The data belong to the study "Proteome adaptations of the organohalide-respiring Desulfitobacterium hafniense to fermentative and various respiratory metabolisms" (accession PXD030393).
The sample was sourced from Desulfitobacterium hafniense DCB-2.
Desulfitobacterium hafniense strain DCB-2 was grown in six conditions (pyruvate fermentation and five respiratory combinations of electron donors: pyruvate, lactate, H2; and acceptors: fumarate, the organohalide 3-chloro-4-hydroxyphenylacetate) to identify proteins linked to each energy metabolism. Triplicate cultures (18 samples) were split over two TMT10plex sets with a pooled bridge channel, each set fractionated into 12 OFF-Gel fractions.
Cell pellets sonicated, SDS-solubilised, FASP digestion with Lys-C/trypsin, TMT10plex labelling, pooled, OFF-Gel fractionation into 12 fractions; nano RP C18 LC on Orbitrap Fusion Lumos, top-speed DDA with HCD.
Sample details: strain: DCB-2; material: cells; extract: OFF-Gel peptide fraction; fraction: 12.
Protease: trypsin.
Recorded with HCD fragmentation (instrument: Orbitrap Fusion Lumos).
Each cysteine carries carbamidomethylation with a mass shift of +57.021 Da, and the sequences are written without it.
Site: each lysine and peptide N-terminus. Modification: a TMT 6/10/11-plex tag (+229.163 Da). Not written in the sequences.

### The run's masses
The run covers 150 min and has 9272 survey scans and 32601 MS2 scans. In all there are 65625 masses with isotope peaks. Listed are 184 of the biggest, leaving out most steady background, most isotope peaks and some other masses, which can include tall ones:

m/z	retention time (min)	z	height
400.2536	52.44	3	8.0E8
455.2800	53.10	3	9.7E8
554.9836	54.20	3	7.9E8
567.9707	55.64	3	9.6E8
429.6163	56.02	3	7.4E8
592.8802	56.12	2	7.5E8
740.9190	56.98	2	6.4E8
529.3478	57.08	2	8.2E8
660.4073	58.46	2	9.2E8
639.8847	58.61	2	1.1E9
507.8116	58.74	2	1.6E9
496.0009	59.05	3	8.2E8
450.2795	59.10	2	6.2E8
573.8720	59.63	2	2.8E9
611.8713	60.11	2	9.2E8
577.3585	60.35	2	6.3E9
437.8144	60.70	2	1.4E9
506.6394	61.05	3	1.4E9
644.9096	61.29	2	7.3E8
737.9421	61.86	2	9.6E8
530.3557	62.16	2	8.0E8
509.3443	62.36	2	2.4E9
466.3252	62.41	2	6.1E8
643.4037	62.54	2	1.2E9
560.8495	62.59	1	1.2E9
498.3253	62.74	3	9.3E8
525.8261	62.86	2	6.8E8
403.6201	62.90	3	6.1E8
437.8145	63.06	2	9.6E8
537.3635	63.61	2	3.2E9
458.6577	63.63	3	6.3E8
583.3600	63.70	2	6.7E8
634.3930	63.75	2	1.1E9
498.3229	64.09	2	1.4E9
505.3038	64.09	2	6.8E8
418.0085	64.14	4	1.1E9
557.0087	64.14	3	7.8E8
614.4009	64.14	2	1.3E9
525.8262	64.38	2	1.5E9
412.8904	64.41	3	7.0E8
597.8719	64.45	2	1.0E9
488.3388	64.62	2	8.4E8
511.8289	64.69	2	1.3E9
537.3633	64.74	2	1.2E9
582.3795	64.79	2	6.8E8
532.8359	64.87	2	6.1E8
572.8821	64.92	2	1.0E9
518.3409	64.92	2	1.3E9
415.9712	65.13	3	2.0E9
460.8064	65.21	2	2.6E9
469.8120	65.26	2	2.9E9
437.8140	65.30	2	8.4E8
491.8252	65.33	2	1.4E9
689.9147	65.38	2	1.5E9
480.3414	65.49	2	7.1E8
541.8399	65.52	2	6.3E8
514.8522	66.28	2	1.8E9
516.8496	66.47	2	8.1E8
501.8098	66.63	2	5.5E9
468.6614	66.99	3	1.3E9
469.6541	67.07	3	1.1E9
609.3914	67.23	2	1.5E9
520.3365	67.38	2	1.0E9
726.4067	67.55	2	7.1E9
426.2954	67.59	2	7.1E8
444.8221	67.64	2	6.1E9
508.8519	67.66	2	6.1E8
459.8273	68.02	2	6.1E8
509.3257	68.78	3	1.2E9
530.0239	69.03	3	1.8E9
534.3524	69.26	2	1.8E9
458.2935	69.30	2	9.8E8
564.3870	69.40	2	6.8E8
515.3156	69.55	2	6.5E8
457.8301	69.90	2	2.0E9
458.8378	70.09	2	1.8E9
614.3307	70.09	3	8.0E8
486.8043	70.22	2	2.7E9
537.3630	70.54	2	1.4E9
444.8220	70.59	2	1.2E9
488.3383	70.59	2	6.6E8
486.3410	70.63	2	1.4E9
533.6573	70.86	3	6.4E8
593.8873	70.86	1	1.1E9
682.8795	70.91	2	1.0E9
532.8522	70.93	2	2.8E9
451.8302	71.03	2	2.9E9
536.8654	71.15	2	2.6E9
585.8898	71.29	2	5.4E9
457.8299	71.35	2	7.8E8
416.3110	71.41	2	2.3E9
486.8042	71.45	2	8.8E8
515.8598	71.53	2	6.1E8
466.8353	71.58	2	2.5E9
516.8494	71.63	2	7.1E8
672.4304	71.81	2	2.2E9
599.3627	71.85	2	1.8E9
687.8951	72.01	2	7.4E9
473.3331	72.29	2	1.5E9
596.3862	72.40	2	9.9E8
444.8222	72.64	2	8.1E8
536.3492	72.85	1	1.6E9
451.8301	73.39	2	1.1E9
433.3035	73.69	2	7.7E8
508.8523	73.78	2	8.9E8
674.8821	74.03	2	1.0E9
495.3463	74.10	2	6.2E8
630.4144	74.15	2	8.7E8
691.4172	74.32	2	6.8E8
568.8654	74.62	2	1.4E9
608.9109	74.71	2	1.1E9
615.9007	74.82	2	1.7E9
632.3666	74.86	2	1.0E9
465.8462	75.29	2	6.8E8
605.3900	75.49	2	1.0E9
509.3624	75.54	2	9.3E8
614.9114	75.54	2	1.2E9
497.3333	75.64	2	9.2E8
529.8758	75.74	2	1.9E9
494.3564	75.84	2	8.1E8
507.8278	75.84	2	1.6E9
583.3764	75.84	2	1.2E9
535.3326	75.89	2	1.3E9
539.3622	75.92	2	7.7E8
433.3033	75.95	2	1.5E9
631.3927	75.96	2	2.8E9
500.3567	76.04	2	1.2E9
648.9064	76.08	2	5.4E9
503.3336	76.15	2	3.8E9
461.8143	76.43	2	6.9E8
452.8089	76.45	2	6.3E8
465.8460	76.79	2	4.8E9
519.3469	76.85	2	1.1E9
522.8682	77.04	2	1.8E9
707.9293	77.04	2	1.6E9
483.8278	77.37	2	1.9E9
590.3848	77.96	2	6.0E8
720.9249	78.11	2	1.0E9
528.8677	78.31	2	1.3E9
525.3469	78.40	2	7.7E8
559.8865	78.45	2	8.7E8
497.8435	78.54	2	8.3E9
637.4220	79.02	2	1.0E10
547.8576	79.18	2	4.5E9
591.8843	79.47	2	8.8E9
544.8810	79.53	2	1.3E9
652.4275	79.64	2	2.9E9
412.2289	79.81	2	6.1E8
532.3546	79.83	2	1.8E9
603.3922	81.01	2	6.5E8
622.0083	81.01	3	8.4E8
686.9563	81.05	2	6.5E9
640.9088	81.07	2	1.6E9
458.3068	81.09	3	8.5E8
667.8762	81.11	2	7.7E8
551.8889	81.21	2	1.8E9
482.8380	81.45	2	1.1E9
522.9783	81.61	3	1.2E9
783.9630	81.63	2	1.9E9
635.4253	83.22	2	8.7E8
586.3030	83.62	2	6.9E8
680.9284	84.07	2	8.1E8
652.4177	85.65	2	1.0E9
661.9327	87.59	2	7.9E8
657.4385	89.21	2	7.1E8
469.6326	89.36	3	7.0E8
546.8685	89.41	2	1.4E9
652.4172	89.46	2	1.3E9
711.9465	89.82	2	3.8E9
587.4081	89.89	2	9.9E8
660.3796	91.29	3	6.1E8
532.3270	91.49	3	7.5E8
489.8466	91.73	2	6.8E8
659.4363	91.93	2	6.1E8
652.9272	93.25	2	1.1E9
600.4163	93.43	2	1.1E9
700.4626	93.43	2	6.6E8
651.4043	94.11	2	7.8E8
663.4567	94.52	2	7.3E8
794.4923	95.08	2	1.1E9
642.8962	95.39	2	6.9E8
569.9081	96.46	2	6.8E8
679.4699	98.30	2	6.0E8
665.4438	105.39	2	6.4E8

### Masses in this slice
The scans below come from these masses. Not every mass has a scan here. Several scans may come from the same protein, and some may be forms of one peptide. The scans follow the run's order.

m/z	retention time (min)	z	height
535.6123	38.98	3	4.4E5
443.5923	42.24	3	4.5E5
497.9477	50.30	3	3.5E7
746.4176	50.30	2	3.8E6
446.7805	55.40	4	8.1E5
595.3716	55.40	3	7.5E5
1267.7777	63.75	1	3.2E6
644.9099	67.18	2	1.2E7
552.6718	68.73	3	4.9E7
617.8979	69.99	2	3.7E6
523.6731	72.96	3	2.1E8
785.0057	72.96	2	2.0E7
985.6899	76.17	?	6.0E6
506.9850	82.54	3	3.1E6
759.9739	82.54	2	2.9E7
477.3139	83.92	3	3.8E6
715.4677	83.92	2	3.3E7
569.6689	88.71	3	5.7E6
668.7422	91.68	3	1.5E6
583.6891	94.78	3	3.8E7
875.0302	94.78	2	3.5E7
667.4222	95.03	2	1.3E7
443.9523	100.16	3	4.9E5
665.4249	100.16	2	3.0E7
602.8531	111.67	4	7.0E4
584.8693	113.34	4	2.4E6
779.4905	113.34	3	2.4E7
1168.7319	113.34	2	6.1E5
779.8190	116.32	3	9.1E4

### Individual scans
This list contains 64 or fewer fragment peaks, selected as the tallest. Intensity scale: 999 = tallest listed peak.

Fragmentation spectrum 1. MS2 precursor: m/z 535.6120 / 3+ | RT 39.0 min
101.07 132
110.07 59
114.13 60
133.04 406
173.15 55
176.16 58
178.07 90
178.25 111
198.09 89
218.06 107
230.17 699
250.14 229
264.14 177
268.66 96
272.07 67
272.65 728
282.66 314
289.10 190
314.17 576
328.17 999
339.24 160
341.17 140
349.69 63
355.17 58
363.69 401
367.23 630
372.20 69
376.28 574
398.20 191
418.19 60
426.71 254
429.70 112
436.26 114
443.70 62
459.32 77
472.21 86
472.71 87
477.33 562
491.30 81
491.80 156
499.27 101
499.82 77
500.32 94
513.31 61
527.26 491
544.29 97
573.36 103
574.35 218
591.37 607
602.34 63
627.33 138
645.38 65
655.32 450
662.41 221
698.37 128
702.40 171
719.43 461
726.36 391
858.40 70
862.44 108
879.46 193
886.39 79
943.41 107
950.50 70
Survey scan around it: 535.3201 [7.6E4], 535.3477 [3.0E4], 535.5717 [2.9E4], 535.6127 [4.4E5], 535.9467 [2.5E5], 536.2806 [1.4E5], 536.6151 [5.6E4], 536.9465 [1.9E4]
Proposed peptide: HCQACGANTK - 0.99
Annotated peaks: 376.28: y1 | 477.33: y2 | 591.37: y3 | 662.41: y4 | 719.43: y5 | 879.46: y6 | 950.50: y7 | 367.23: b1 | 527.26: b2 | 264.14: b2 2+ | 655.32: b3 | 328.17: b3 2+ | 726.36: b4 | 363.69: b4 2+ | 886.39: b5 | 443.70: b5 2+ | 943.41: b6 | 472.21: b6 2+ | 459.32: y2-H2O | 573.36: y3-H2O | 574.35: y3-NH3 | 645.38: y4-NH3 | 702.40: y5-NH3 | 862.44: y6-NH3 | 355.17: b4-NH3 2+ | 339.24: a1 | 499.27: a2 | 627.33: a3 | 698.37: a4 | 858.40: a5 | 218.06: int. CG | 289.10: int. CQ | 101.07: Imm-Q | 110.07: Imm-H | 133.04: Imm-C(cam) | 230.17: cleaved tag | 472.71: b6 2+ isotope

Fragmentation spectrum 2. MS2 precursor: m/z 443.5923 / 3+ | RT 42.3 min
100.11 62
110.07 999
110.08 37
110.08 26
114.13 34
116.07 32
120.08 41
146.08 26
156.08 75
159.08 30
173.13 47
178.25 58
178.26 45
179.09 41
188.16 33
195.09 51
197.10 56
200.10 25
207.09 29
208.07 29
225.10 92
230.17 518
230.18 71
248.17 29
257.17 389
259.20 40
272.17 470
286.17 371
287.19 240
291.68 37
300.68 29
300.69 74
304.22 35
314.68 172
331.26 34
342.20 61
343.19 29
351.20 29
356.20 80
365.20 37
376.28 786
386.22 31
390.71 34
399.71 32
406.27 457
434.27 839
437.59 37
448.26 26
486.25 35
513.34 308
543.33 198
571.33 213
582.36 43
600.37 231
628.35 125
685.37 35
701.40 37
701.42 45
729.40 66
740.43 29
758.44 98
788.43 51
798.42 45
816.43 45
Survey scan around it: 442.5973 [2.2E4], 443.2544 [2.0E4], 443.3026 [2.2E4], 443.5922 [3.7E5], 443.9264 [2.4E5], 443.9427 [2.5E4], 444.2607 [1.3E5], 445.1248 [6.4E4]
Proposed peptide: GFHGTSHK - 0.99
Annotated peaks: 376.28: y1 | 513.34: y2 | 257.17: y2 2+ | 600.37: y3 | 300.69: y3 2+ | 701.42: y4 | 758.44: y5 | 448.26: y6 2+ | 287.19: b1 | 434.27: b2 | 571.33: b3 | 286.17: b3 2+ | 628.35: b4 | 314.68: b4 2+ | 729.40: b5 | 365.20: b5 2+ | 816.43: b6 | 582.36: y3-H2O | 291.68: y3-H2O 2+ | 740.43: y5-H2O | 356.20: b5-H2O 2+ | 798.42: b6-H2O | 399.71: b6-H2O 2+ | 259.20: a1 | 406.27: a2 | 543.33: a3 | 701.40: a5 | 788.43: a6 | 437.59: parent-H2O 3+ | 159.08: int. GT | 195.09: int. HG | 197.10: int. SH-CO | 207.09: int. SH-H2O | 225.10: int. SH | 110.07: Imm-H | 120.08: Imm-F | 230.17: cleaved tag

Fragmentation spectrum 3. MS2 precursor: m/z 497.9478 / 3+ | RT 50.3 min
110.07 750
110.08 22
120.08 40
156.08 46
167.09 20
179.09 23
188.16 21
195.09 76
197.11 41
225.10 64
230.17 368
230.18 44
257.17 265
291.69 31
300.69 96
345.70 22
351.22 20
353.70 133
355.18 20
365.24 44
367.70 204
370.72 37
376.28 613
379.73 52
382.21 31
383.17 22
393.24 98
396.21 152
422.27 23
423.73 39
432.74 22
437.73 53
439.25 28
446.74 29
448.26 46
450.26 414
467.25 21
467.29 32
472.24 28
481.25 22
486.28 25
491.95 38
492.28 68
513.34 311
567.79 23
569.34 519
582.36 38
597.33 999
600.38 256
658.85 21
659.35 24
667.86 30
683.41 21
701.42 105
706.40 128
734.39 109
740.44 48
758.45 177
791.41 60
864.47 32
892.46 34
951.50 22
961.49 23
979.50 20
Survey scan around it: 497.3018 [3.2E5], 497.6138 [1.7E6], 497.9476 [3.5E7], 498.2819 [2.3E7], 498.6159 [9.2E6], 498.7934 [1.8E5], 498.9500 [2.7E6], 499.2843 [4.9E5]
Relative to scan 2, this peptide measures about 163.07 Da heavier. The peaks in common include scan 2's y1, y2, y2 2+, y3, y3 2+, y4, y5 and y6 2+. Shifted by that mass, divided by the ion's charge: that scan's b1 to 450.26 (b2 here), b2 to 597.33 (b3 here), b3 to 734.39 (b4 here), b3 2+ to 367.70 (b4 2+ here), b4 to 791.41 (b5 here).
Proposed peptide: YGFHGTSHK - 0.99
Annotated peaks: 376.28: y1 | 513.34: y2 | 257.17: y2 2+ | 600.38: y3 | 300.69: y3 2+ | 701.42: y4 | 351.22: y4 2+ | 758.45: y5 | 379.73: y5 2+ | 448.26: y6 2+ | 393.24: b1 | 450.26: b2 | 597.33: b3 | 734.39: b4 | 367.70: b4 2+ | 791.41: b5 | 396.21: b5 2+ | 892.46: b6 | 446.74: b6 2+ | 979.50: b7 | 582.36: y3-H2O | 291.69: y3-H2O 2+ | 683.41: y4-H2O | 740.44: y5-H2O | 370.72: y5-H2O 2+ | 439.25: y6-H2O 2+ | 437.73: b6-H2O 2+ | 961.49: b7-H2O | 481.25: b7-H2O 2+ | 365.24: a1 | 422.27: a2 | 569.34: a3 | 706.40: a4 | 864.47: a6 | 951.50: a7 | 491.95: parent-H2O 3+ | 167.09: int. HG-CO | 195.09: int. HG | 197.11: int. SH-CO | 225.10: int. SH | 383.17: int. HGTS | 110.07: Imm-H | 120.08: Imm-F | 230.17: cleaved tag

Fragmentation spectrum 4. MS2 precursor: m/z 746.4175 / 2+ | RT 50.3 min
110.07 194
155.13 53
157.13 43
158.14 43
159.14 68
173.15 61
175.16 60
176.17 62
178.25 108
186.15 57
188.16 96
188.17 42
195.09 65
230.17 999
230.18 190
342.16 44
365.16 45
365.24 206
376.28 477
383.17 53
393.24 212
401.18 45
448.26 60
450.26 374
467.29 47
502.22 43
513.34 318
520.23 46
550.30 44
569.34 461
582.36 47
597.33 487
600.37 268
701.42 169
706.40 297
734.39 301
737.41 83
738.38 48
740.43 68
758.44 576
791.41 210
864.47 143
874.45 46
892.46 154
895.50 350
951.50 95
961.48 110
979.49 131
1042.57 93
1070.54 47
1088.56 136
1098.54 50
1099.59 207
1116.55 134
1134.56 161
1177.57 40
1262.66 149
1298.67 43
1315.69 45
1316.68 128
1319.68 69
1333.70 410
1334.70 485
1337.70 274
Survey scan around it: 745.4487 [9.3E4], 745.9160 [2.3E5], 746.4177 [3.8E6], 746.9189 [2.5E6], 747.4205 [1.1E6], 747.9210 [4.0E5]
The same neutral mass as scan 3, in a different charge state and at about the same time. Shared peaks include that scan's b6, b7, y1, y2, y3, y4, y5 and y6 2+.
Proposed peptide: YGFHGTSHK - 0.99
Annotated peaks: 376.28: y1 | 513.34: y2 | 600.37: y3 | 701.42: y4 | 758.44: y5 | 895.50: y6 | 448.26: y6 2+ | 1042.57: y7 | 1099.59: y8 | 550.30: y8 2+ | 393.24: b1 | 450.26: b2 | 597.33: b3 | 734.39: b4 | 791.41: b5 | 892.46: b6 | 979.49: b7 | 1116.55: b8 | 582.36: y3-H2O | 740.43: y5-H2O | 874.45: b6-H2O | 961.48: b7-H2O | 1098.54: b8-H2O | 365.24: a1 | 569.34: a3 | 706.40: a4 | 864.47: a6 | 951.50: a7 | 1088.56: a8 | 737.41: parent-H2O 2+ | 195.09: int. HG | 342.16: int. GFH | 383.17: int. HGTS | 110.07: Imm-H | 230.17: cleaved tag

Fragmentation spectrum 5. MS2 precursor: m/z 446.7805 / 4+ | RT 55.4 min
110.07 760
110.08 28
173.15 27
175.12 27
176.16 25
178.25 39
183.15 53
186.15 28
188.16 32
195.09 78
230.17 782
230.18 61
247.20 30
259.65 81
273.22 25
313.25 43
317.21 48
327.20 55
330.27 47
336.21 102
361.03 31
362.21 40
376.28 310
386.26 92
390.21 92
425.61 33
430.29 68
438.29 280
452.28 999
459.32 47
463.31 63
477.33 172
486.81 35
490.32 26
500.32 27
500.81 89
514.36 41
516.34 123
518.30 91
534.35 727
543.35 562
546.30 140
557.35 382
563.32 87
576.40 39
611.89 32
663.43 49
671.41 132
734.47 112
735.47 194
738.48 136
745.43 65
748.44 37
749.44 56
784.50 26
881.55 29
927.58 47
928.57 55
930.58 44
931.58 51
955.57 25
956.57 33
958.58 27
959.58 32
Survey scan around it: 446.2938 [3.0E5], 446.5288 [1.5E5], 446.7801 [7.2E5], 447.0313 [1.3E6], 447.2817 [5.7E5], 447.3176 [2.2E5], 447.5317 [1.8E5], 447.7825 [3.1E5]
Proposed peptide: CGVKPLHGTK - 0.99
Annotated peaks: 376.28: y1 | 477.33: y2 | 534.35: y3 | 671.41: y4 | 336.21: y4 2+ | 784.50: y5 | 881.55: y6 | 390.21: b1 | 546.30: b3 | 452.28: b4 2+ | 500.81: b5 2+ | 557.35: b6 2+ | 459.32: y2-H2O | 516.34: y3-H2O | 327.20: y4-H2O 2+ | 362.21: a1 | 518.30: a3 | 195.09: int. HG | 514.36: int. GVK | 110.07: Imm-H | 230.17: cleaved tag

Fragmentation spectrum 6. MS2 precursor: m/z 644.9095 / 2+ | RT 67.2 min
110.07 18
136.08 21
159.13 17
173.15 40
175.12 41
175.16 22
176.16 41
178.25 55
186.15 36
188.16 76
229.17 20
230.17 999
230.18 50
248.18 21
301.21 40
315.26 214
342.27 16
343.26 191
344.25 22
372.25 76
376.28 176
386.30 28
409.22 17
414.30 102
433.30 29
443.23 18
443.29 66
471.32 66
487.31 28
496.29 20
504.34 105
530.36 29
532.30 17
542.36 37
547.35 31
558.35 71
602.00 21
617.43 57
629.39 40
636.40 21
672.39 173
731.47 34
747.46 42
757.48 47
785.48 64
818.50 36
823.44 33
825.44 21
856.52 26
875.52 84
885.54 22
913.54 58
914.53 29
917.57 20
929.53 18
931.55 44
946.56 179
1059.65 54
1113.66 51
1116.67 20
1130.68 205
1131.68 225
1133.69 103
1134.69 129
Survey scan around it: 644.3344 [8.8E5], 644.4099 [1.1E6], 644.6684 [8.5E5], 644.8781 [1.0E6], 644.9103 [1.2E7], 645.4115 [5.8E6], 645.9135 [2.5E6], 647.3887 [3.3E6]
Proposed peptide: IAGSNLQK - 0.99
Annotated peaks: 376.28: y1 | 504.34: y2 | 617.43: y3 | 731.47: y4 | 818.50: y5 | 875.52: y6 | 946.56: y7 | 343.26: b1 | 414.30: b2 | 471.32: b3 | 558.35: b4 | 672.39: b5 | 785.48: b6 | 913.54: b7 | 487.31: y2-NH3 | 929.53: y7-NH3 | 315.26: a1 | 386.30: a2 | 530.36: a4 | 757.48: a6 | 885.54: a7 | 636.40: parent-NH3 2+ | 443.23: int. SNLQ | 230.17: cleaved tag

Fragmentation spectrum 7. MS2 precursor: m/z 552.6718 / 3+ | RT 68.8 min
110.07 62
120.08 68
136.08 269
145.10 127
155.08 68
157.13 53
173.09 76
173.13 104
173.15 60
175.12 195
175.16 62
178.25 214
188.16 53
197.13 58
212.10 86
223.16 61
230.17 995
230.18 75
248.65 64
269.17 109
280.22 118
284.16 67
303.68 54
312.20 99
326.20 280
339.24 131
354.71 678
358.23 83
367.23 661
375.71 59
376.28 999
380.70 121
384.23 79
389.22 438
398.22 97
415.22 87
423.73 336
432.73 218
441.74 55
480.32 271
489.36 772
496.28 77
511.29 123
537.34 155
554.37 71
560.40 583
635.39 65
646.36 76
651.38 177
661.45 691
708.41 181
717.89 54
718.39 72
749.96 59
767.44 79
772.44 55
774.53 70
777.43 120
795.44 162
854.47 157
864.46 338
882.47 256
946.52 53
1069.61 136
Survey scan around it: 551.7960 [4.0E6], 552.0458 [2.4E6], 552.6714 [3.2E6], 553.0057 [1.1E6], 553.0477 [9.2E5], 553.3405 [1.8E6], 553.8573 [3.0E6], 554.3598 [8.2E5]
Proposed peptide: HLGNGSSITAIK - 0.99
Annotated peaks: 376.28: y1 | 489.36: y2 | 560.40: y3 | 661.45: y4 | 774.53: y5 | 367.23: b1 | 480.32: b2 | 537.34: b3 | 269.17: b3 2+ | 651.38: b4 | 326.20: b4 2+ | 708.41: b5 | 354.71: b5 2+ | 795.44: b6 | 398.22: b6 2+ | 882.47: b7 | 441.74: b7 2+ | 777.43: b6-H2O | 389.22: b6-H2O 2+ | 864.46: b7-H2O | 432.73: b7-H2O 2+ | 339.24: a1 | 767.44: a6 | 854.47: a7 | 145.10: int. TA-CO | 155.08: int. TA-H2O | 173.09: int. TA | 110.07: Imm-H | 230.17: cleaved tag

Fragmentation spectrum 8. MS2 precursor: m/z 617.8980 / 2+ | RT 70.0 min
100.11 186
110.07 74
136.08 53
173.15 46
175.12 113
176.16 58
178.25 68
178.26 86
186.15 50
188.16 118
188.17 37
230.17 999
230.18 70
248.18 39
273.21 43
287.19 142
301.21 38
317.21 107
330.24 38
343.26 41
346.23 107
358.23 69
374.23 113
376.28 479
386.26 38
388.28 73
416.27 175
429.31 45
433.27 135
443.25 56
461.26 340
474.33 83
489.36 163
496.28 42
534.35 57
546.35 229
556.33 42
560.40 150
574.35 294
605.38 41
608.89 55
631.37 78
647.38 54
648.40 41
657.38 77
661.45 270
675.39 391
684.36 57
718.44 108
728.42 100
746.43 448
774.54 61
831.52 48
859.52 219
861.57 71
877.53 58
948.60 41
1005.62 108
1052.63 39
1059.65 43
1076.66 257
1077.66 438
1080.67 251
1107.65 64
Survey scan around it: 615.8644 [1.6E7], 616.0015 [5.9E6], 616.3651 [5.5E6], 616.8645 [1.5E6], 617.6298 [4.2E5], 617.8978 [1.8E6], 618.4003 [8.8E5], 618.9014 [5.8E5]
Compared with scan 7, this peptide measures about 421.21 Da lighter. Shared peaks include scan 7's y1, y2, y3, y4 and y5. Moved by the same mass: that scan's b5 to 287.19 (b1 here), b6 to 374.23 (b2 here), b7 to 461.26 (b3 here).
Proposed peptide: GSSITAIK - 0.99
Annotated peaks: 376.28: y1 | 489.36: y2 | 560.40: y3 | 661.45: y4 | 774.54: y5 | 861.57: y6 | 948.60: y7 | 287.19: b1 | 374.23: b2 | 461.26: b3 | 574.35: b4 | 675.39: b5 | 746.43: b6 | 859.52: b7 | 443.25: b3-H2O | 556.33: b4-H2O | 657.38: b5-H2O | 728.42: b6-H2O | 346.23: a2 | 433.27: a3 | 546.35: a4 | 718.44: a6 | 831.52: a7 | 608.89: parent-H2O 2+ | 230.17: cleaved tag

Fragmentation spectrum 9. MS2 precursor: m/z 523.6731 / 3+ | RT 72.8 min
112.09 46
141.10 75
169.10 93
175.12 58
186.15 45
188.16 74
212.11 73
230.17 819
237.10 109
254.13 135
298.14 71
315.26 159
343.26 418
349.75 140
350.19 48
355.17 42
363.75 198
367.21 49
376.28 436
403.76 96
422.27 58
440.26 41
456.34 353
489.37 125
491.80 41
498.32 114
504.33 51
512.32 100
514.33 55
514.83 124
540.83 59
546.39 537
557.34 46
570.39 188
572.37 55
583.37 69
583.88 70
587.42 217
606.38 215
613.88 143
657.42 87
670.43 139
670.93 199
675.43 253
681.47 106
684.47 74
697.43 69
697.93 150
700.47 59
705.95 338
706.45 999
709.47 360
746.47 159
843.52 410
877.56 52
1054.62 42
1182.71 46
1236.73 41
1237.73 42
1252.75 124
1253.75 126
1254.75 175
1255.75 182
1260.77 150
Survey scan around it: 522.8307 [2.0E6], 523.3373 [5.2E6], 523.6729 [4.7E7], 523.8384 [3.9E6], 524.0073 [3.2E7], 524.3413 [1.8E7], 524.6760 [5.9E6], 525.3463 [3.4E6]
Proposed peptide: LLNRPAEGLK - 0.99
Annotated peaks: 376.28: y1 | 489.37: y2 | 546.39: y3 | 675.43: y4 | 746.47: y5 | 843.52: y6 | 422.27: y6 2+ | 557.34: y8 2+ | 613.88: y9 2+ | 343.26: b1 | 456.34: b2 | 570.39: b3 | 363.75: b4 2+ | 512.32: b7 2+ | 540.83: b8 2+ | 657.42: y4-H2O | 491.80: y7-NH3 2+ | 709.47: b4-NH3 | 403.76: b5-NH3 2+ | 877.56: b6-NH3 | 315.26: a1 | 141.10: int. PA-CO | 169.10: int. PA | 298.14: int. PAE | 355.17: int. PAEG | 112.09: Imm-R-NH3 | 230.17: cleaved tag

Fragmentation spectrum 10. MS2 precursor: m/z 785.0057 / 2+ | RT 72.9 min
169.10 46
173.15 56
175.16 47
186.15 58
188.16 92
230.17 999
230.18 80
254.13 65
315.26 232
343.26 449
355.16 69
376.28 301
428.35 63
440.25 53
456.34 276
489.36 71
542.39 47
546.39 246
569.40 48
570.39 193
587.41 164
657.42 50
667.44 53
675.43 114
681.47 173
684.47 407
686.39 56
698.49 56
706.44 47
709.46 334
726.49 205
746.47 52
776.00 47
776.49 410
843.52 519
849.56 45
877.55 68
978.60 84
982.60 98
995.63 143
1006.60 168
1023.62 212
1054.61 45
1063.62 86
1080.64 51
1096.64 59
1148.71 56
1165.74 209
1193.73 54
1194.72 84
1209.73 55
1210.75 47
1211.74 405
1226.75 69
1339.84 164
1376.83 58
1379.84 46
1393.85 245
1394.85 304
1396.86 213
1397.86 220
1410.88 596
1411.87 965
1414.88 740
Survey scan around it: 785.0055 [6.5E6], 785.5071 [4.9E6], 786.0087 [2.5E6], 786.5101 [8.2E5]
Same neutral mass as scan 9, in a different charge state and at about the same time. The peaks in common include that scan's b2, b3, y1, y2, y3, y4, y5 and y6.
Proposed peptide: LLNRPAEGLK - 0.99
Annotated peaks: 376.28: y1 | 489.36: y2 | 546.39: y3 | 675.43: y4 | 746.47: y5 | 843.52: y6 | 1226.75: y9 | 343.26: b1 | 456.34: b2 | 570.39: b3 | 726.49: b4 | 1023.62: b7 | 1080.64: b8 | 1193.73: b9 | 657.42: y4-H2O | 982.60: y7-NH3 | 1096.64: y8-NH3 | 1209.73: y9-NH3 | 709.46: b4-NH3 | 877.55: b6-NH3 | 1006.60: b7-NH3 | 1063.62: b8-NH3 | 315.26: a1 | 428.35: a2 | 542.39: a3 | 698.49: a4 | 995.63: a7 | 1165.74: a9 | 776.00: parent-H2O 2+ | 776.49: parent-NH3 2+ | 355.16: int. PAEG | 230.17: cleaved tag

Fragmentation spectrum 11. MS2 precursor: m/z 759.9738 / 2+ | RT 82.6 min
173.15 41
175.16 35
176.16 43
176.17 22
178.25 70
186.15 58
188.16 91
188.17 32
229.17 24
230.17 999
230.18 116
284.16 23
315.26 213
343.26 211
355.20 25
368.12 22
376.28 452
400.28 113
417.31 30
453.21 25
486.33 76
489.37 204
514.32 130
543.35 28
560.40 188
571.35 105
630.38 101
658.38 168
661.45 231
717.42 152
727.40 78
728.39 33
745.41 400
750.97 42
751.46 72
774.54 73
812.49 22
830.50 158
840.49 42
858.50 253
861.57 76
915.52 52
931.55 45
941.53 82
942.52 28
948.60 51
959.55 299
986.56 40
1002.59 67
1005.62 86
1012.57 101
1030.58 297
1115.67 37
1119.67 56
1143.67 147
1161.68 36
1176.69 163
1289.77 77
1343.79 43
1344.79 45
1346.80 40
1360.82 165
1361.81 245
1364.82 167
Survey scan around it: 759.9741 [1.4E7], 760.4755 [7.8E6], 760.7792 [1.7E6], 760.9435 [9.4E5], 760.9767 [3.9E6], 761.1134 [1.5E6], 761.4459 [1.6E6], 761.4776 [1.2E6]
Compared with scan 7, the neutral mass is about 137.06 Da lighter. The peaks in common include that scan's y1, y2, y3, y4 and y5. Moved by the same mass: that scan's b2 to 343.26 (b1 here), b3 to 400.28 (b2 here), b4 to 514.32 (b3 here), b5 to 571.35 (b4 here), b6 to 658.38 (b5 here).
Proposed peptide: LGNGSSITAIK - 0.99
Annotated peaks: 376.28: y1 | 489.37: y2 | 560.40: y3 | 661.45: y4 | 774.54: y5 | 861.57: y6 | 948.60: y7 | 1005.62: y8 | 1119.67: y9 | 1176.69: y10 | 343.26: b1 | 400.28: b2 | 514.32: b3 | 571.35: b4 | 658.38: b5 | 745.41: b6 | 858.50: b7 | 959.55: b8 | 1030.58: b9 | 1143.67: b10 | 727.40: b6-H2O | 728.39: b6-NH3 | 840.49: b7-H2O | 941.53: b8-H2O | 942.52: b8-NH3 | 1012.57: b9-H2O | 315.26: a1 | 486.33: a3 | 543.35: a4 | 630.38: a5 | 717.42: a6 | 830.50: a7 | 931.55: a8 | 1002.59: a9 | 1115.67: a10 | 750.97: parent-H2O 2+ | 751.46: parent-NH3 2+ | 230.17: cleaved tag

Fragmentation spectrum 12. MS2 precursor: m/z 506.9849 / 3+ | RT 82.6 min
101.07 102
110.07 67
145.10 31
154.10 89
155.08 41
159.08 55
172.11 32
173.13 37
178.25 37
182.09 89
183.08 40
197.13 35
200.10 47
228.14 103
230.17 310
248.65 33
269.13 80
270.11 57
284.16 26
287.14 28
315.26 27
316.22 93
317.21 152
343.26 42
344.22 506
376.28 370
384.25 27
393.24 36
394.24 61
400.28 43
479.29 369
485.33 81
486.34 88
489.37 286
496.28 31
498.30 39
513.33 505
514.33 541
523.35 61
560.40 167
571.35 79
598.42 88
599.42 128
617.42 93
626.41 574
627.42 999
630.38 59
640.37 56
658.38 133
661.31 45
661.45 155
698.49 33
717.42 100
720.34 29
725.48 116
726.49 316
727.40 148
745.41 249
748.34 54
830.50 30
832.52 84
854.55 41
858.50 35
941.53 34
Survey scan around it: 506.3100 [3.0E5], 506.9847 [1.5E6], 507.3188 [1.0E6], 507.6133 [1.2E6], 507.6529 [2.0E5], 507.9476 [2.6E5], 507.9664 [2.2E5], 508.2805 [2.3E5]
The same neutral mass as scan 11, at another charge and at about the same time. Shared peaks include that scan's b4, b5, b6, b7, y1, y2, y3 and y4.
Proposed peptide: LGNGSSITAIK - 0.99
Annotated peaks: 376.28: y1 | 489.37: y2 | 560.40: y3 | 661.45: y4 | 343.26: b1 | 400.28: b2 | 571.35: b4 | 658.38: b5 | 745.41: b6 | 858.50: b7 | 640.37: b5-H2O | 727.40: b6-H2O | 941.53: b8-H2O | 315.26: a1 | 630.38: a5 | 717.42: a6 | 830.50: a7 | 230.17: cleaved tag

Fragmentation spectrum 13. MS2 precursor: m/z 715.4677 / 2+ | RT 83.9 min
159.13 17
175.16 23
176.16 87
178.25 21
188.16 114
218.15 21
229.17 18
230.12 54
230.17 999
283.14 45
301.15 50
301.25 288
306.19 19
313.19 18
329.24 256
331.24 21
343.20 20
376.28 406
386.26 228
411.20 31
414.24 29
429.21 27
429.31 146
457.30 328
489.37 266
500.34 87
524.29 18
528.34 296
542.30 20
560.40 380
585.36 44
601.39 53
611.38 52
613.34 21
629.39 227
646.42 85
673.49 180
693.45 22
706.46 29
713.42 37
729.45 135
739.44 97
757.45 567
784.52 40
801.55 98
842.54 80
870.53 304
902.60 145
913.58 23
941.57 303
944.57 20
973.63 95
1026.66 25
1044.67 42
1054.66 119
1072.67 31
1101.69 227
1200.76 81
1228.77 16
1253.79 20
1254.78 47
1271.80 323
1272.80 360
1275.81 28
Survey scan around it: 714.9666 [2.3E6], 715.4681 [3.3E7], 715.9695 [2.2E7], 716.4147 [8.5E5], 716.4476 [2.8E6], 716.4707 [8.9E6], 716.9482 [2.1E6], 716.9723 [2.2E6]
Proposed peptide: VGAATQIALK - 0.99
Annotated peaks: 376.28: y1 | 489.37: y2 | 560.40: y3 | 673.49: y4 | 801.55: y5 | 902.60: y6 | 973.63: y7 | 1044.67: y8 | 1101.69: y9 | 329.24: b1 | 386.26: b2 | 457.30: b3 | 528.34: b4 | 629.39: b5 | 757.45: b6 | 870.53: b7 | 941.57: b8 | 1054.66: b9 | 784.52: y5-NH3 | 1026.66: y8-H2O | 611.38: b5-H2O | 739.44: b6-H2O | 301.25: a1 | 429.31: a3 | 500.34: a4 | 601.39: a5 | 729.45: a6 | 842.54: a7 | 913.58: a8 | 706.46: parent-H2O 2+ | 230.12: int. TQ | 283.14: int. ATQ-H2O | 301.15: int. ATQ | 313.19: int. QIA | 343.20: int. TQI | 414.24: int. ATQI | 230.17: cleaved tag

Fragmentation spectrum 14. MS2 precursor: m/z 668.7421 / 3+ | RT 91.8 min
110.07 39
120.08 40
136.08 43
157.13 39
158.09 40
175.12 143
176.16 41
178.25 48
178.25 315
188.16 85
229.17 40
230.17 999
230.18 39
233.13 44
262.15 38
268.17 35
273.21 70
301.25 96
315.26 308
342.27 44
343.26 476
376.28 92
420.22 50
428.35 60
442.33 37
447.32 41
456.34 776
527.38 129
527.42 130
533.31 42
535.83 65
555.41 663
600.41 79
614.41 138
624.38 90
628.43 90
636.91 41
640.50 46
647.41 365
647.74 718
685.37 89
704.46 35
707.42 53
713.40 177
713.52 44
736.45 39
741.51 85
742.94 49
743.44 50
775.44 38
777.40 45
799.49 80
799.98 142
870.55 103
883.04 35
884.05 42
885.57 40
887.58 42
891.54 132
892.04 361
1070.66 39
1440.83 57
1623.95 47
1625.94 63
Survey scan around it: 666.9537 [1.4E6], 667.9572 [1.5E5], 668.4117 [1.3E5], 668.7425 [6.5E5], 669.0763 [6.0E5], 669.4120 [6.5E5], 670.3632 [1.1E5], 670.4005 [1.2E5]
Proposed peptide: ILATIEKPM[Oxidation]LGTSR - 0.90; else ILATIEKP[Oxidation]MLGTSR - 0.10
Positional isomers that this scan does not fully resolve.
Annotated peaks (first sequence): 175.12: y1 | 262.15: y2 | 420.22: y4 | 533.31: y5 | 777.40: y7 | 343.26: b1 | 456.34: b2 | 527.38: b3 | 628.43: b4 | 741.51: b5 | 870.55: b6 | 614.41: b7 2+ | 736.45: b9 2+ | 158.09: y1-NH3 | 713.40: y7-CH4SO | 1070.66: y8-CH4SO | 315.26: a1 | 428.35: a2 | 713.52: a5 | 647.41: parent-CH4SO 3+ | 230.17: cleaved tag | 647.74: parent-CH4SO 3+ isotope

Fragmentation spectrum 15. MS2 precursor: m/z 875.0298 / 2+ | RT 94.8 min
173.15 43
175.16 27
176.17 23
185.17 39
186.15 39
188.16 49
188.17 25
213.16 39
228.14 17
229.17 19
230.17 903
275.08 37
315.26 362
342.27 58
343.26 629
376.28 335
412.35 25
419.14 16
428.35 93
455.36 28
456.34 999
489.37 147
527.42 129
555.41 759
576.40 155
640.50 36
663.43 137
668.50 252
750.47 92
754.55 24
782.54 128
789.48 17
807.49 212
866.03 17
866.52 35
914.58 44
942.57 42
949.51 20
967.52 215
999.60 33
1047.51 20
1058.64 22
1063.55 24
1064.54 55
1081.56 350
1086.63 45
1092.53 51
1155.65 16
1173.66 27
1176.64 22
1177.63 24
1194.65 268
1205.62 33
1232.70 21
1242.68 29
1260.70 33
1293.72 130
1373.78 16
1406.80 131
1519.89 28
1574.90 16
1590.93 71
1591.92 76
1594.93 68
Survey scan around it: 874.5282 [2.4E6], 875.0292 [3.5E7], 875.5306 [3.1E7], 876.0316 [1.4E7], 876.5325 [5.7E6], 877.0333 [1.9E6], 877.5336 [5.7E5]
Proposed peptide: ILVINCGSSSLK - 0.99
Annotated peaks: 376.28: y1 | 489.37: y2 | 576.40: y3 | 663.43: y4 | 750.47: y5 | 807.49: y6 | 967.52: y7 | 1081.56: y8 | 1194.65: y9 | 1293.72: y10 | 1406.80: y11 | 343.26: b1 | 456.34: b2 | 555.41: b3 | 668.50: b4 | 782.54: b5 | 942.57: b6 | 999.60: b7 | 1086.63: b8 | 1173.66: b9 | 1260.70: b10 | 1373.78: b11 | 789.48: y6-H2O | 949.51: y7-H2O | 1063.55: y8-H2O | 1064.54: y8-NH3 | 1176.64: y9-H2O | 1177.63: y9-NH3 | 1155.65: b9-H2O | 1242.68: b10-H2O | 315.26: a1 | 428.35: a2 | 527.42: a3 | 640.50: a4 | 754.55: a5 | 914.58: a6 | 1058.64: a8 | 1232.70: a10 | 866.03: parent-H2O 2+ | 866.52: parent-NH3 2+ | 185.17: int. LV-CO | 213.16: int. LV | 228.14: int. IN | 275.08: int. NC | 419.14: int. NCGS | 230.17: cleaved tag

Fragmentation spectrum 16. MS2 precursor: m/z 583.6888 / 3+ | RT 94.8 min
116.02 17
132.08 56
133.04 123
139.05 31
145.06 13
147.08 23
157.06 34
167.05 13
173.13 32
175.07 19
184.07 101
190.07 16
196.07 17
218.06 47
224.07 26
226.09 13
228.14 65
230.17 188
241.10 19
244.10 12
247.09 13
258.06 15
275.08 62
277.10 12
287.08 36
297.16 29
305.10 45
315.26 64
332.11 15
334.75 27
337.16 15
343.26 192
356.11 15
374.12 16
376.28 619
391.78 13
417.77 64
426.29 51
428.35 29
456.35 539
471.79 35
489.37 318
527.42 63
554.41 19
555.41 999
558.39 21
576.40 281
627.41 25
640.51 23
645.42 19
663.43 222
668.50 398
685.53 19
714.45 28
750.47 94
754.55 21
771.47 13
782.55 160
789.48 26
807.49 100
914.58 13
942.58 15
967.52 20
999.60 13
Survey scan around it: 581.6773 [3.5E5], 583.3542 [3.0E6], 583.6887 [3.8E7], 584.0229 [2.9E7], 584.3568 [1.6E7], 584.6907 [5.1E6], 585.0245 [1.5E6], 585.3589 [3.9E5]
The same neutral mass as scan 15, at another charge and at about the same time. Recurring here: that scan's b7, y1, y2, y3, y4, y5, y6 and y7.
Proposed peptide: ILVINCGSSSLK - 0.99
Annotated peaks: 376.28: y1 | 489.37: y2 | 576.40: y3 | 663.43: y4 | 750.47: y5 | 807.49: y6 | 967.52: y7 | 343.26: b1 | 456.35: b2 | 555.41: b3 | 668.50: b4 | 782.55: b5 | 942.58: b6 | 999.60: b7 | 558.39: y3-H2O | 645.42: y4-H2O | 789.48: y6-H2O | 315.26: a1 | 428.35: a2 | 527.42: a3 | 640.51: a4 | 754.55: a5 | 914.58: a6 | 145.06: int. GS | 147.08: int. SS-CO | 157.06: int. SS-H2O | 175.07: int. SS | 190.07: int. CG-CO | 218.06: int. CG | 228.14: int. IN | 247.09: int. NC-CO | 275.08: int. NC | 287.08: int. CGS-H2O | 305.10: int. CGS | 332.11: int. NCG | 133.04: Imm-C(cam) | 230.17: cleaved tag

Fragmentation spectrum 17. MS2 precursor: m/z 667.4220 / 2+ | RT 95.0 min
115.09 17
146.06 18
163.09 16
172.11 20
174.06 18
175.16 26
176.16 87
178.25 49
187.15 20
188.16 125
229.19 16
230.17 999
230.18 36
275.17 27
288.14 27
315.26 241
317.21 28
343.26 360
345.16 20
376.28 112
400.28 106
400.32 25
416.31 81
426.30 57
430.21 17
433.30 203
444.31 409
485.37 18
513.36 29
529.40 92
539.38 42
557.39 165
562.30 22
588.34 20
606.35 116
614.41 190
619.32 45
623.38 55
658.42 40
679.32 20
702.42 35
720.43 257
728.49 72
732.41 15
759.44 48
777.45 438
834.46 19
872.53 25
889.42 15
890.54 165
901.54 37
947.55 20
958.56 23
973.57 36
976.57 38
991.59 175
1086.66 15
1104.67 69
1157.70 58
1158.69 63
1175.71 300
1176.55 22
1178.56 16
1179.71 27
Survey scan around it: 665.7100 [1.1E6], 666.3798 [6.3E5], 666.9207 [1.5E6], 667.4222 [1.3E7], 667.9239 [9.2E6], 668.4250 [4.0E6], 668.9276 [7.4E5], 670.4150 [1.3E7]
Proposed peptide: LTLGPW[Trp->Kynurenin]GK - 0.90
Annotated peaks: 376.28: y1 | 433.30: y2 | 623.38: y3 | 720.43: y4 | 777.45: y5 | 890.54: y6 | 991.59: y7 | 343.26: b1 | 444.31: b2 | 557.39: b3 | 614.41: b4 | 901.54: b6 | 958.56: b7 | 606.35: y3-NH3 | 702.42: y4-H2O | 973.57: y7-H2O | 426.30: b2-H2O | 539.38: b3-H2O | 315.26: a1 | 416.31: a2 | 529.40: a3 | 658.42: parent-H2O 2+ | 288.14: int. PW[Trp->Kynurenin] | 345.16: int. GPW[Trp->Kynurenin] | 230.17: cleaved tag

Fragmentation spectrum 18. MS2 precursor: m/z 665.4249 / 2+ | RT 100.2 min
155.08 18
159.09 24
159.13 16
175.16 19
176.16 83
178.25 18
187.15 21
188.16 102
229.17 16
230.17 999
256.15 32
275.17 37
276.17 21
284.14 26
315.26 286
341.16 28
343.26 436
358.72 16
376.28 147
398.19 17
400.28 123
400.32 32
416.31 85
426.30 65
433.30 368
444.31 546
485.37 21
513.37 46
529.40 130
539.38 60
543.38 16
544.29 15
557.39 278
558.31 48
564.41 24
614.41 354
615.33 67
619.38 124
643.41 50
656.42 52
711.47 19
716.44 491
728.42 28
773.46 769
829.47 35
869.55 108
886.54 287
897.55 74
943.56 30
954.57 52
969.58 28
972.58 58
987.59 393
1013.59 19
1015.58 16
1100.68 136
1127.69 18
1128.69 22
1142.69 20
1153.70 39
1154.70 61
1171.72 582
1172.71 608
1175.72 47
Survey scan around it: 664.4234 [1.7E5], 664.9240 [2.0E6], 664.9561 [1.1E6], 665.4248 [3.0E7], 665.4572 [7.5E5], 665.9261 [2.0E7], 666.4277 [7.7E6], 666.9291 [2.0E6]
Against scan 17, the neutral mass is about 3.99 Da lighter. Recurring here: scan 17's b1, b2, b3, b4, y1 and y2. Shifted by that mass: scan 17's b6 to 897.55, b7 to 954.57, y3 to 619.38, y4 to 716.44, y5 to 773.46.
Proposed peptide: LTLGPWGK - 0.99
Annotated peaks: 376.28: y1 | 433.30: y2 | 619.38: y3 | 716.44: y4 | 358.72: y4 2+ | 773.46: y5 | 886.54: y6 | 987.59: y7 | 343.26: b1 | 444.31: b2 | 557.39: b3 | 614.41: b4 | 711.47: b5 | 897.55: b6 | 954.57: b7 | 969.58: y7-H2O | 426.30: b2-H2O | 539.38: b3-H2O | 315.26: a1 | 416.31: a2 | 529.40: a3 | 869.55: a6 | 656.42: parent-H2O 2+ | 155.08: int. GP | 256.15: int. PW-CO | 284.14: int. PW | 341.16: int. GPW | 398.19: int. GPWG | 159.09: Imm-W | 230.17: cleaved tag

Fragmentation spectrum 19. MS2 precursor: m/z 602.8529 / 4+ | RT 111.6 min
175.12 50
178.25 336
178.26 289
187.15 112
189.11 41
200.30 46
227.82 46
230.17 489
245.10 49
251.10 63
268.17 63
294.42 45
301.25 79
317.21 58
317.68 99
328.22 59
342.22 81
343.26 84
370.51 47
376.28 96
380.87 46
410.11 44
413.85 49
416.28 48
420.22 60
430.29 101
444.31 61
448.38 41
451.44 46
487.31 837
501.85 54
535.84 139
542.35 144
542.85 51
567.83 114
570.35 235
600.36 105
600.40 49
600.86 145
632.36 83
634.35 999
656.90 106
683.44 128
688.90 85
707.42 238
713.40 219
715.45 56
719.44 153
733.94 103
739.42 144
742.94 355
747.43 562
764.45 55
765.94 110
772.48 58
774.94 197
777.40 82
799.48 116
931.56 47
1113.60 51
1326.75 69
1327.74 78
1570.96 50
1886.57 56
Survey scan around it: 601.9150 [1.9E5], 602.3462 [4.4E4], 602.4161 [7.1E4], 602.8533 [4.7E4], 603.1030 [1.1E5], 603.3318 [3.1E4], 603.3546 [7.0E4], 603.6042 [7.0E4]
Compared with scan 14, the neutral mass is about 404.18 Da heavier. Shared peaks include that scan's y1, y4 and y7. Moved by the same mass: that scan's b1 to 747.43 (b5 here), b3 to 931.56 (b7 here).
Proposed peptide: SLGM[Oxidation]ILATIEKPM[Oxidation]LGTSR - 0.99
Annotated peaks: 175.12: y1 | 420.22: y4 | 777.40: y7 | 567.83: y8 2+ | 632.36: y9 2+ | 688.90: y10 2+ | 739.42: y11 2+ | 774.94: y12 2+ | 317.21: b1 | 430.29: b2 | 487.31: b3 | 634.35: b4 | 747.43: b5 | 931.56: b7 | 713.40: y7-CH4SO | 535.84: y8-CH4SO 2+ | 600.36: y9-CH4SO 2+ | 656.90: y10-CH4SO 2+ | 707.42: y11-CH4SO 2+ | 742.94: y12-CH4SO 2+ | 765.94: y12-H2O 2+ | 570.35: b4-CH4SO | 683.44: b5-CH4SO | 719.44: a5 | 245.10: int. PM[Oxidation] | 600.40: int. IEK | 230.17: cleaved tag | 600.86: y9-CH4SO 2+ isotope

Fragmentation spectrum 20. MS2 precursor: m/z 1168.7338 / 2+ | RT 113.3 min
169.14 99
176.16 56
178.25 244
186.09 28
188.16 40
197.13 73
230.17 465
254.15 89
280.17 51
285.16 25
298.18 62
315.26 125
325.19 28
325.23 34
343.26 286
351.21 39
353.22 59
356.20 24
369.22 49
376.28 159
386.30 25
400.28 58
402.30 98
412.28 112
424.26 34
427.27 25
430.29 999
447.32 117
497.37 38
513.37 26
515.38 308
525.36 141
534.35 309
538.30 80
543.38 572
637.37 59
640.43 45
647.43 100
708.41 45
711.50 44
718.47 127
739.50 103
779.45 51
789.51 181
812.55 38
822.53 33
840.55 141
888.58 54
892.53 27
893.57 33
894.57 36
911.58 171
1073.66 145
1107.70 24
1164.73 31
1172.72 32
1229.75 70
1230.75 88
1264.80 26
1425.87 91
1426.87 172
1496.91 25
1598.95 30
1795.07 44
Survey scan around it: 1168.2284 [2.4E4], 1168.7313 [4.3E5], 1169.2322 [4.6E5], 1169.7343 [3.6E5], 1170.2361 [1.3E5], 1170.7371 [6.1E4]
Proposed peptide: LSIPVTAPVGVGQVAAISAK - 0.99
Annotated peaks: 376.28: y1 | 447.32: y2 | 534.35: y3 | 647.43: y4 | 718.47: y5 | 789.51: y6 | 888.58: y7 | 1073.66: y9 | 1172.72: y10 | 1229.75: y11 | 1425.87: y13 | 1496.91: y14 | 343.26: b1 | 430.29: b2 | 543.38: b3 | 640.43: b4 | 739.50: b5 | 840.55: b6 | 911.58: b7 | 1107.70: b9 | 1164.73: b10 | 412.28: b2-H2O | 525.36: b3-H2O | 822.53: b6-H2O | 893.57: b7-H2O | 315.26: a1 | 402.30: a2 | 515.38: a3 | 711.50: a5 | 812.55: a6 | 169.14: int. PV-CO | 186.09: int. GQ | 197.13: int. PV | 254.15: int. PVG | 280.17: int. SIP-H2O | 285.16: int. VGQ | 298.18: int. SIP | 325.19: int. APVG | 353.22: int. PVGV | 356.20: int. GQVA | 369.22: int. PVTA | 538.30: int. PVGVGQ | 230.17: cleaved tag | 894.57: b7-H2O isotope | 1230.75: y11 isotope

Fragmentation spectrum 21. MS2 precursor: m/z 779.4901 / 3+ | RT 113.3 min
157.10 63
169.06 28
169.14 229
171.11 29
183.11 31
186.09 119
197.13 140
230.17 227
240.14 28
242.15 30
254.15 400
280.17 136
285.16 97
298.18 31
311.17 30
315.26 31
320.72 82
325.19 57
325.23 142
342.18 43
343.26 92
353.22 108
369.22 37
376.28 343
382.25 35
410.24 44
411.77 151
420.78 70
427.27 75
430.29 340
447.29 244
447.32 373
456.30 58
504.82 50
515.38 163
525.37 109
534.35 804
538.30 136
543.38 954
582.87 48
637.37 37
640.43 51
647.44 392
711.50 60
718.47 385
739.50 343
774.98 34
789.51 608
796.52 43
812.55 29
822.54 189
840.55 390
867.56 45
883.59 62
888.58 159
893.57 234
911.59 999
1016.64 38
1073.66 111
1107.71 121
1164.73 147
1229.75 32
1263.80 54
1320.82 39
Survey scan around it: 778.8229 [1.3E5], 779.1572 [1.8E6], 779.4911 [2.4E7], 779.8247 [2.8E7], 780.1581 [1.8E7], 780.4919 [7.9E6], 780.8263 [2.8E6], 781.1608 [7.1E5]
Same neutral mass as scan 20, in a different charge state and at about the same time. Recurring here: scan 20's y2, y3, y4, y5, y6, y7, y9 and y11.
Proposed peptide: LSIPVTAPVGVGQVAAISAK - 0.99
Annotated peaks: 376.28: y1 | 447.32: y2 | 534.35: y3 | 647.44: y4 | 718.47: y5 | 789.51: y6 | 888.58: y7 | 1016.64: y8 | 1073.66: y9 | 1229.75: y11 | 343.26: b1 | 430.29: b2 | 543.38: b3 | 640.43: b4 | 739.50: b5 | 840.55: b6 | 911.59: b7 | 1107.71: b9 | 1164.73: b10 | 1263.80: b11 | 1320.82: b12 | 525.37: b3-H2O | 822.54: b6-H2O | 893.57: b7-H2O | 315.26: a1 | 515.38: a3 | 711.50: a5 | 812.55: a6 | 883.59: a7 | 157.10: int. VG | 169.14: int. PV-CO | 171.11: int. VA | 186.09: int. GQ | 197.13: int. PV | 242.15: int. VAA | 254.15: int. PVG | 280.17: int. SIP-H2O | 285.16: int. VGQ | 298.18: int. SIP | 325.19: int. APVG | 342.18: int. GVGQ | 353.22: int. PVGV | 369.22: int. PVTA | 410.24: int. PVGVG | 538.30: int. PVGVGQ | 230.17: cleaved tag

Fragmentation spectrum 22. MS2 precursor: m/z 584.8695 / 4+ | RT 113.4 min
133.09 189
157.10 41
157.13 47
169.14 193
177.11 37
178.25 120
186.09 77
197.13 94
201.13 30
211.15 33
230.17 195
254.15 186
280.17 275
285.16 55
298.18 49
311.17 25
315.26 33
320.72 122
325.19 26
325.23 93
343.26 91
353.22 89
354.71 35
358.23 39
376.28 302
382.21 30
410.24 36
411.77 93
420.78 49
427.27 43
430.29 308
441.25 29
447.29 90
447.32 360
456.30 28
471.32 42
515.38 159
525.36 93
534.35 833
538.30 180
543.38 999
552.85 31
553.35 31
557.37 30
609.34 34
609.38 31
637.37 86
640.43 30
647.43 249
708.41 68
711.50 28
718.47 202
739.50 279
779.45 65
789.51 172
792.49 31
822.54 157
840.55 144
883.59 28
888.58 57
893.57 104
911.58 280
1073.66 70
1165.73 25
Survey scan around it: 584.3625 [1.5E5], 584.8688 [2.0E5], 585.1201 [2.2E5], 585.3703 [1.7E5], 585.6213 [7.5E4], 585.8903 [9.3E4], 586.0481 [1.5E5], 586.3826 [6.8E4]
Same neutral mass as scan 21, in a different charge state and at about the same time. The peaks in common include scan 21's y1, y2, y3, y4, y5, y6, y7 and y9.
Proposed peptide: LSIPVTAPVGVGQVAAISAK - 0.99
Annotated peaks: 376.28: y1 | 447.32: y2 | 534.35: y3 | 647.43: y4 | 718.47: y5 | 789.51: y6 | 888.58: y7 | 1073.66: y9 | 343.26: b1 | 430.29: b2 | 543.38: b3 | 640.43: b4 | 739.50: b5 | 840.55: b6 | 911.58: b7 | 525.36: b3-H2O | 822.54: b6-H2O | 893.57: b7-H2O | 315.26: a1 | 515.38: a3 | 711.50: a5 | 883.59: a7 | 157.10: int. VG | 169.14: int. PV-CO | 186.09: int. GQ | 197.13: int. PV | 201.13: int. SI | 211.15: int. IP | 254.15: int. PVG | 280.17: int. SIP-H2O | 285.16: int. VGQ | 298.18: int. SIP | 325.19: int. APVG | 353.22: int. PVGV | 410.24: int. PVGVG | 538.30: int. PVGVGQ | 230.17: cleaved tag

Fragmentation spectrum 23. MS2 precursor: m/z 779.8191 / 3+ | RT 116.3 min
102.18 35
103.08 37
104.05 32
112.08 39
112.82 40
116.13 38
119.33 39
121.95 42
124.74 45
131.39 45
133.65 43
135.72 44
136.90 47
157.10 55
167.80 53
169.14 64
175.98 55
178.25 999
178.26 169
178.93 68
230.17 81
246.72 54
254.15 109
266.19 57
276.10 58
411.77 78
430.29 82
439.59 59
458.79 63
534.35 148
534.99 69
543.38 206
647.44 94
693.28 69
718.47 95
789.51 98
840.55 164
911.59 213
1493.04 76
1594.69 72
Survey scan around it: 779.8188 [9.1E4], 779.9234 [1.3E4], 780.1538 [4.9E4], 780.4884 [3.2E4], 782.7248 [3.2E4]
Against scan 20, this peptide measures about 0.98 Da heavier. The peaks in common include that scan's b2, b3, b6, b7, y3, y4, y5 and y6.
Proposed peptide: LSIPVTAPVGVGQ[Deamidated]VAAISAK - 0.80; else LSIPVTAPVGVGQVAAISAK at M+1 - 0.10
Deamidation and a 13C precursor both add about 1 Da.
Annotated peaks (first sequence): 534.35: y3 | 647.44: y4 | 718.47: y5 | 789.51: y6 | 430.29: b2 | 543.38: b3 | 840.55: b6 | 911.59: b7 | 254.15: int. PVG | 230.17: cleaved tag

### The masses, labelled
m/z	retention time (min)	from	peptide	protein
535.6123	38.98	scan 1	HCQACGANTK	DZANK-type domain-containing protein (B8FPI7)
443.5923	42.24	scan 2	GFHGTSHK	ackA
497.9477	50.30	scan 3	YGFHGTSHK	ackA
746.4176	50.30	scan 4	YGFHGTSHK	ackA
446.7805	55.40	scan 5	CGVKPLHGTK	DZANK-type domain-containing protein (B8FPI7)
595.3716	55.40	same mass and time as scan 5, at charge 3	CGVKPLHGTK	DZANK-type domain-containing protein (B8FPI7)
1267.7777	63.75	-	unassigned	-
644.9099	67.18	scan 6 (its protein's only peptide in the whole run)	IAGSNLQK	Methyltransferase type 12 (B8FPH0) (rests on one peptide)
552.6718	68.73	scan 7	HLGNGSSITAIK	ackA
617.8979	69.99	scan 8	GSSITAIK	ackA
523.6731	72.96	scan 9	LLNRPAEGLK	ackA
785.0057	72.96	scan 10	LLNRPAEGLK	ackA
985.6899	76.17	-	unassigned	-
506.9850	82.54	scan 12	LGNGSSITAIK	ackA
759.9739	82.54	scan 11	LGNGSSITAIK	ackA
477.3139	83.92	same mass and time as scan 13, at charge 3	VGAATQIALK	60 kDa chaperonin (B8FW13)
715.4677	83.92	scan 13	VGAATQIALK	60 kDa chaperonin (B8FW13)
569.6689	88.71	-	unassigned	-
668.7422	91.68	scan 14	ILATIEKPM[Oxidation]LGTSR (site uncertain)	60 kDa chaperonin (B8FW13)
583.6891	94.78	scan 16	ILVINCGSSSLK	ackA
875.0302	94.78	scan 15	ILVINCGSSSLK	ackA
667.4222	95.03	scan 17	LTLGPW[Trp->Kynurenin]GK	60 kDa chaperonin (B8FW13)
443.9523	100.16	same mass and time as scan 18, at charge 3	LTLGPWGK	60 kDa chaperonin (B8FW13)
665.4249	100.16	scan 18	LTLGPWGK	60 kDa chaperonin (B8FW13)
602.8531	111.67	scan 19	SLGM[Oxidation]ILATIEKPM[Oxidation]LGTSR	60 kDa chaperonin (B8FW13)
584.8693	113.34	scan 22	LSIPVTAPVGVGQVAAISAK	60 kDa chaperonin (B8FW13)
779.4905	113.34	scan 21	LSIPVTAPVGVGQVAAISAK	60 kDa chaperonin (B8FW13)
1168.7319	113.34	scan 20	LSIPVTAPVGVGQVAAISAK	60 kDa chaperonin (B8FW13)
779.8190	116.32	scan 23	LSIPVTAPVGVGQ[Deamidated]VAAISAK (uncertain)	60 kDa chaperonin (B8FW13)

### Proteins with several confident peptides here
- Scans 1 and 5: 2 peptides of DZANK-type domain-containing protein (Dhaf_3401, B8FPI7). These scans cover residues 20-39 of its 127 residues.
- Scans 2, 3, 4, 7, 8, 9, 10, 11, 12, 15 and 16: 7 peptides of Acetate kinase (ackA, B8FRT2). These scans cover residues 3-14, 177-185, 194-203 and 208-219 of its 399 residues.
- Scans 13, 14, 17, 18, 19, 20, 21, 22 and 23: 5 peptides of 60 kDa chaperonin (Dhaf_0735, B8FW13). These scans cover residues 20-27, 125-144, 294-311 and 371-380 of its 515 residues.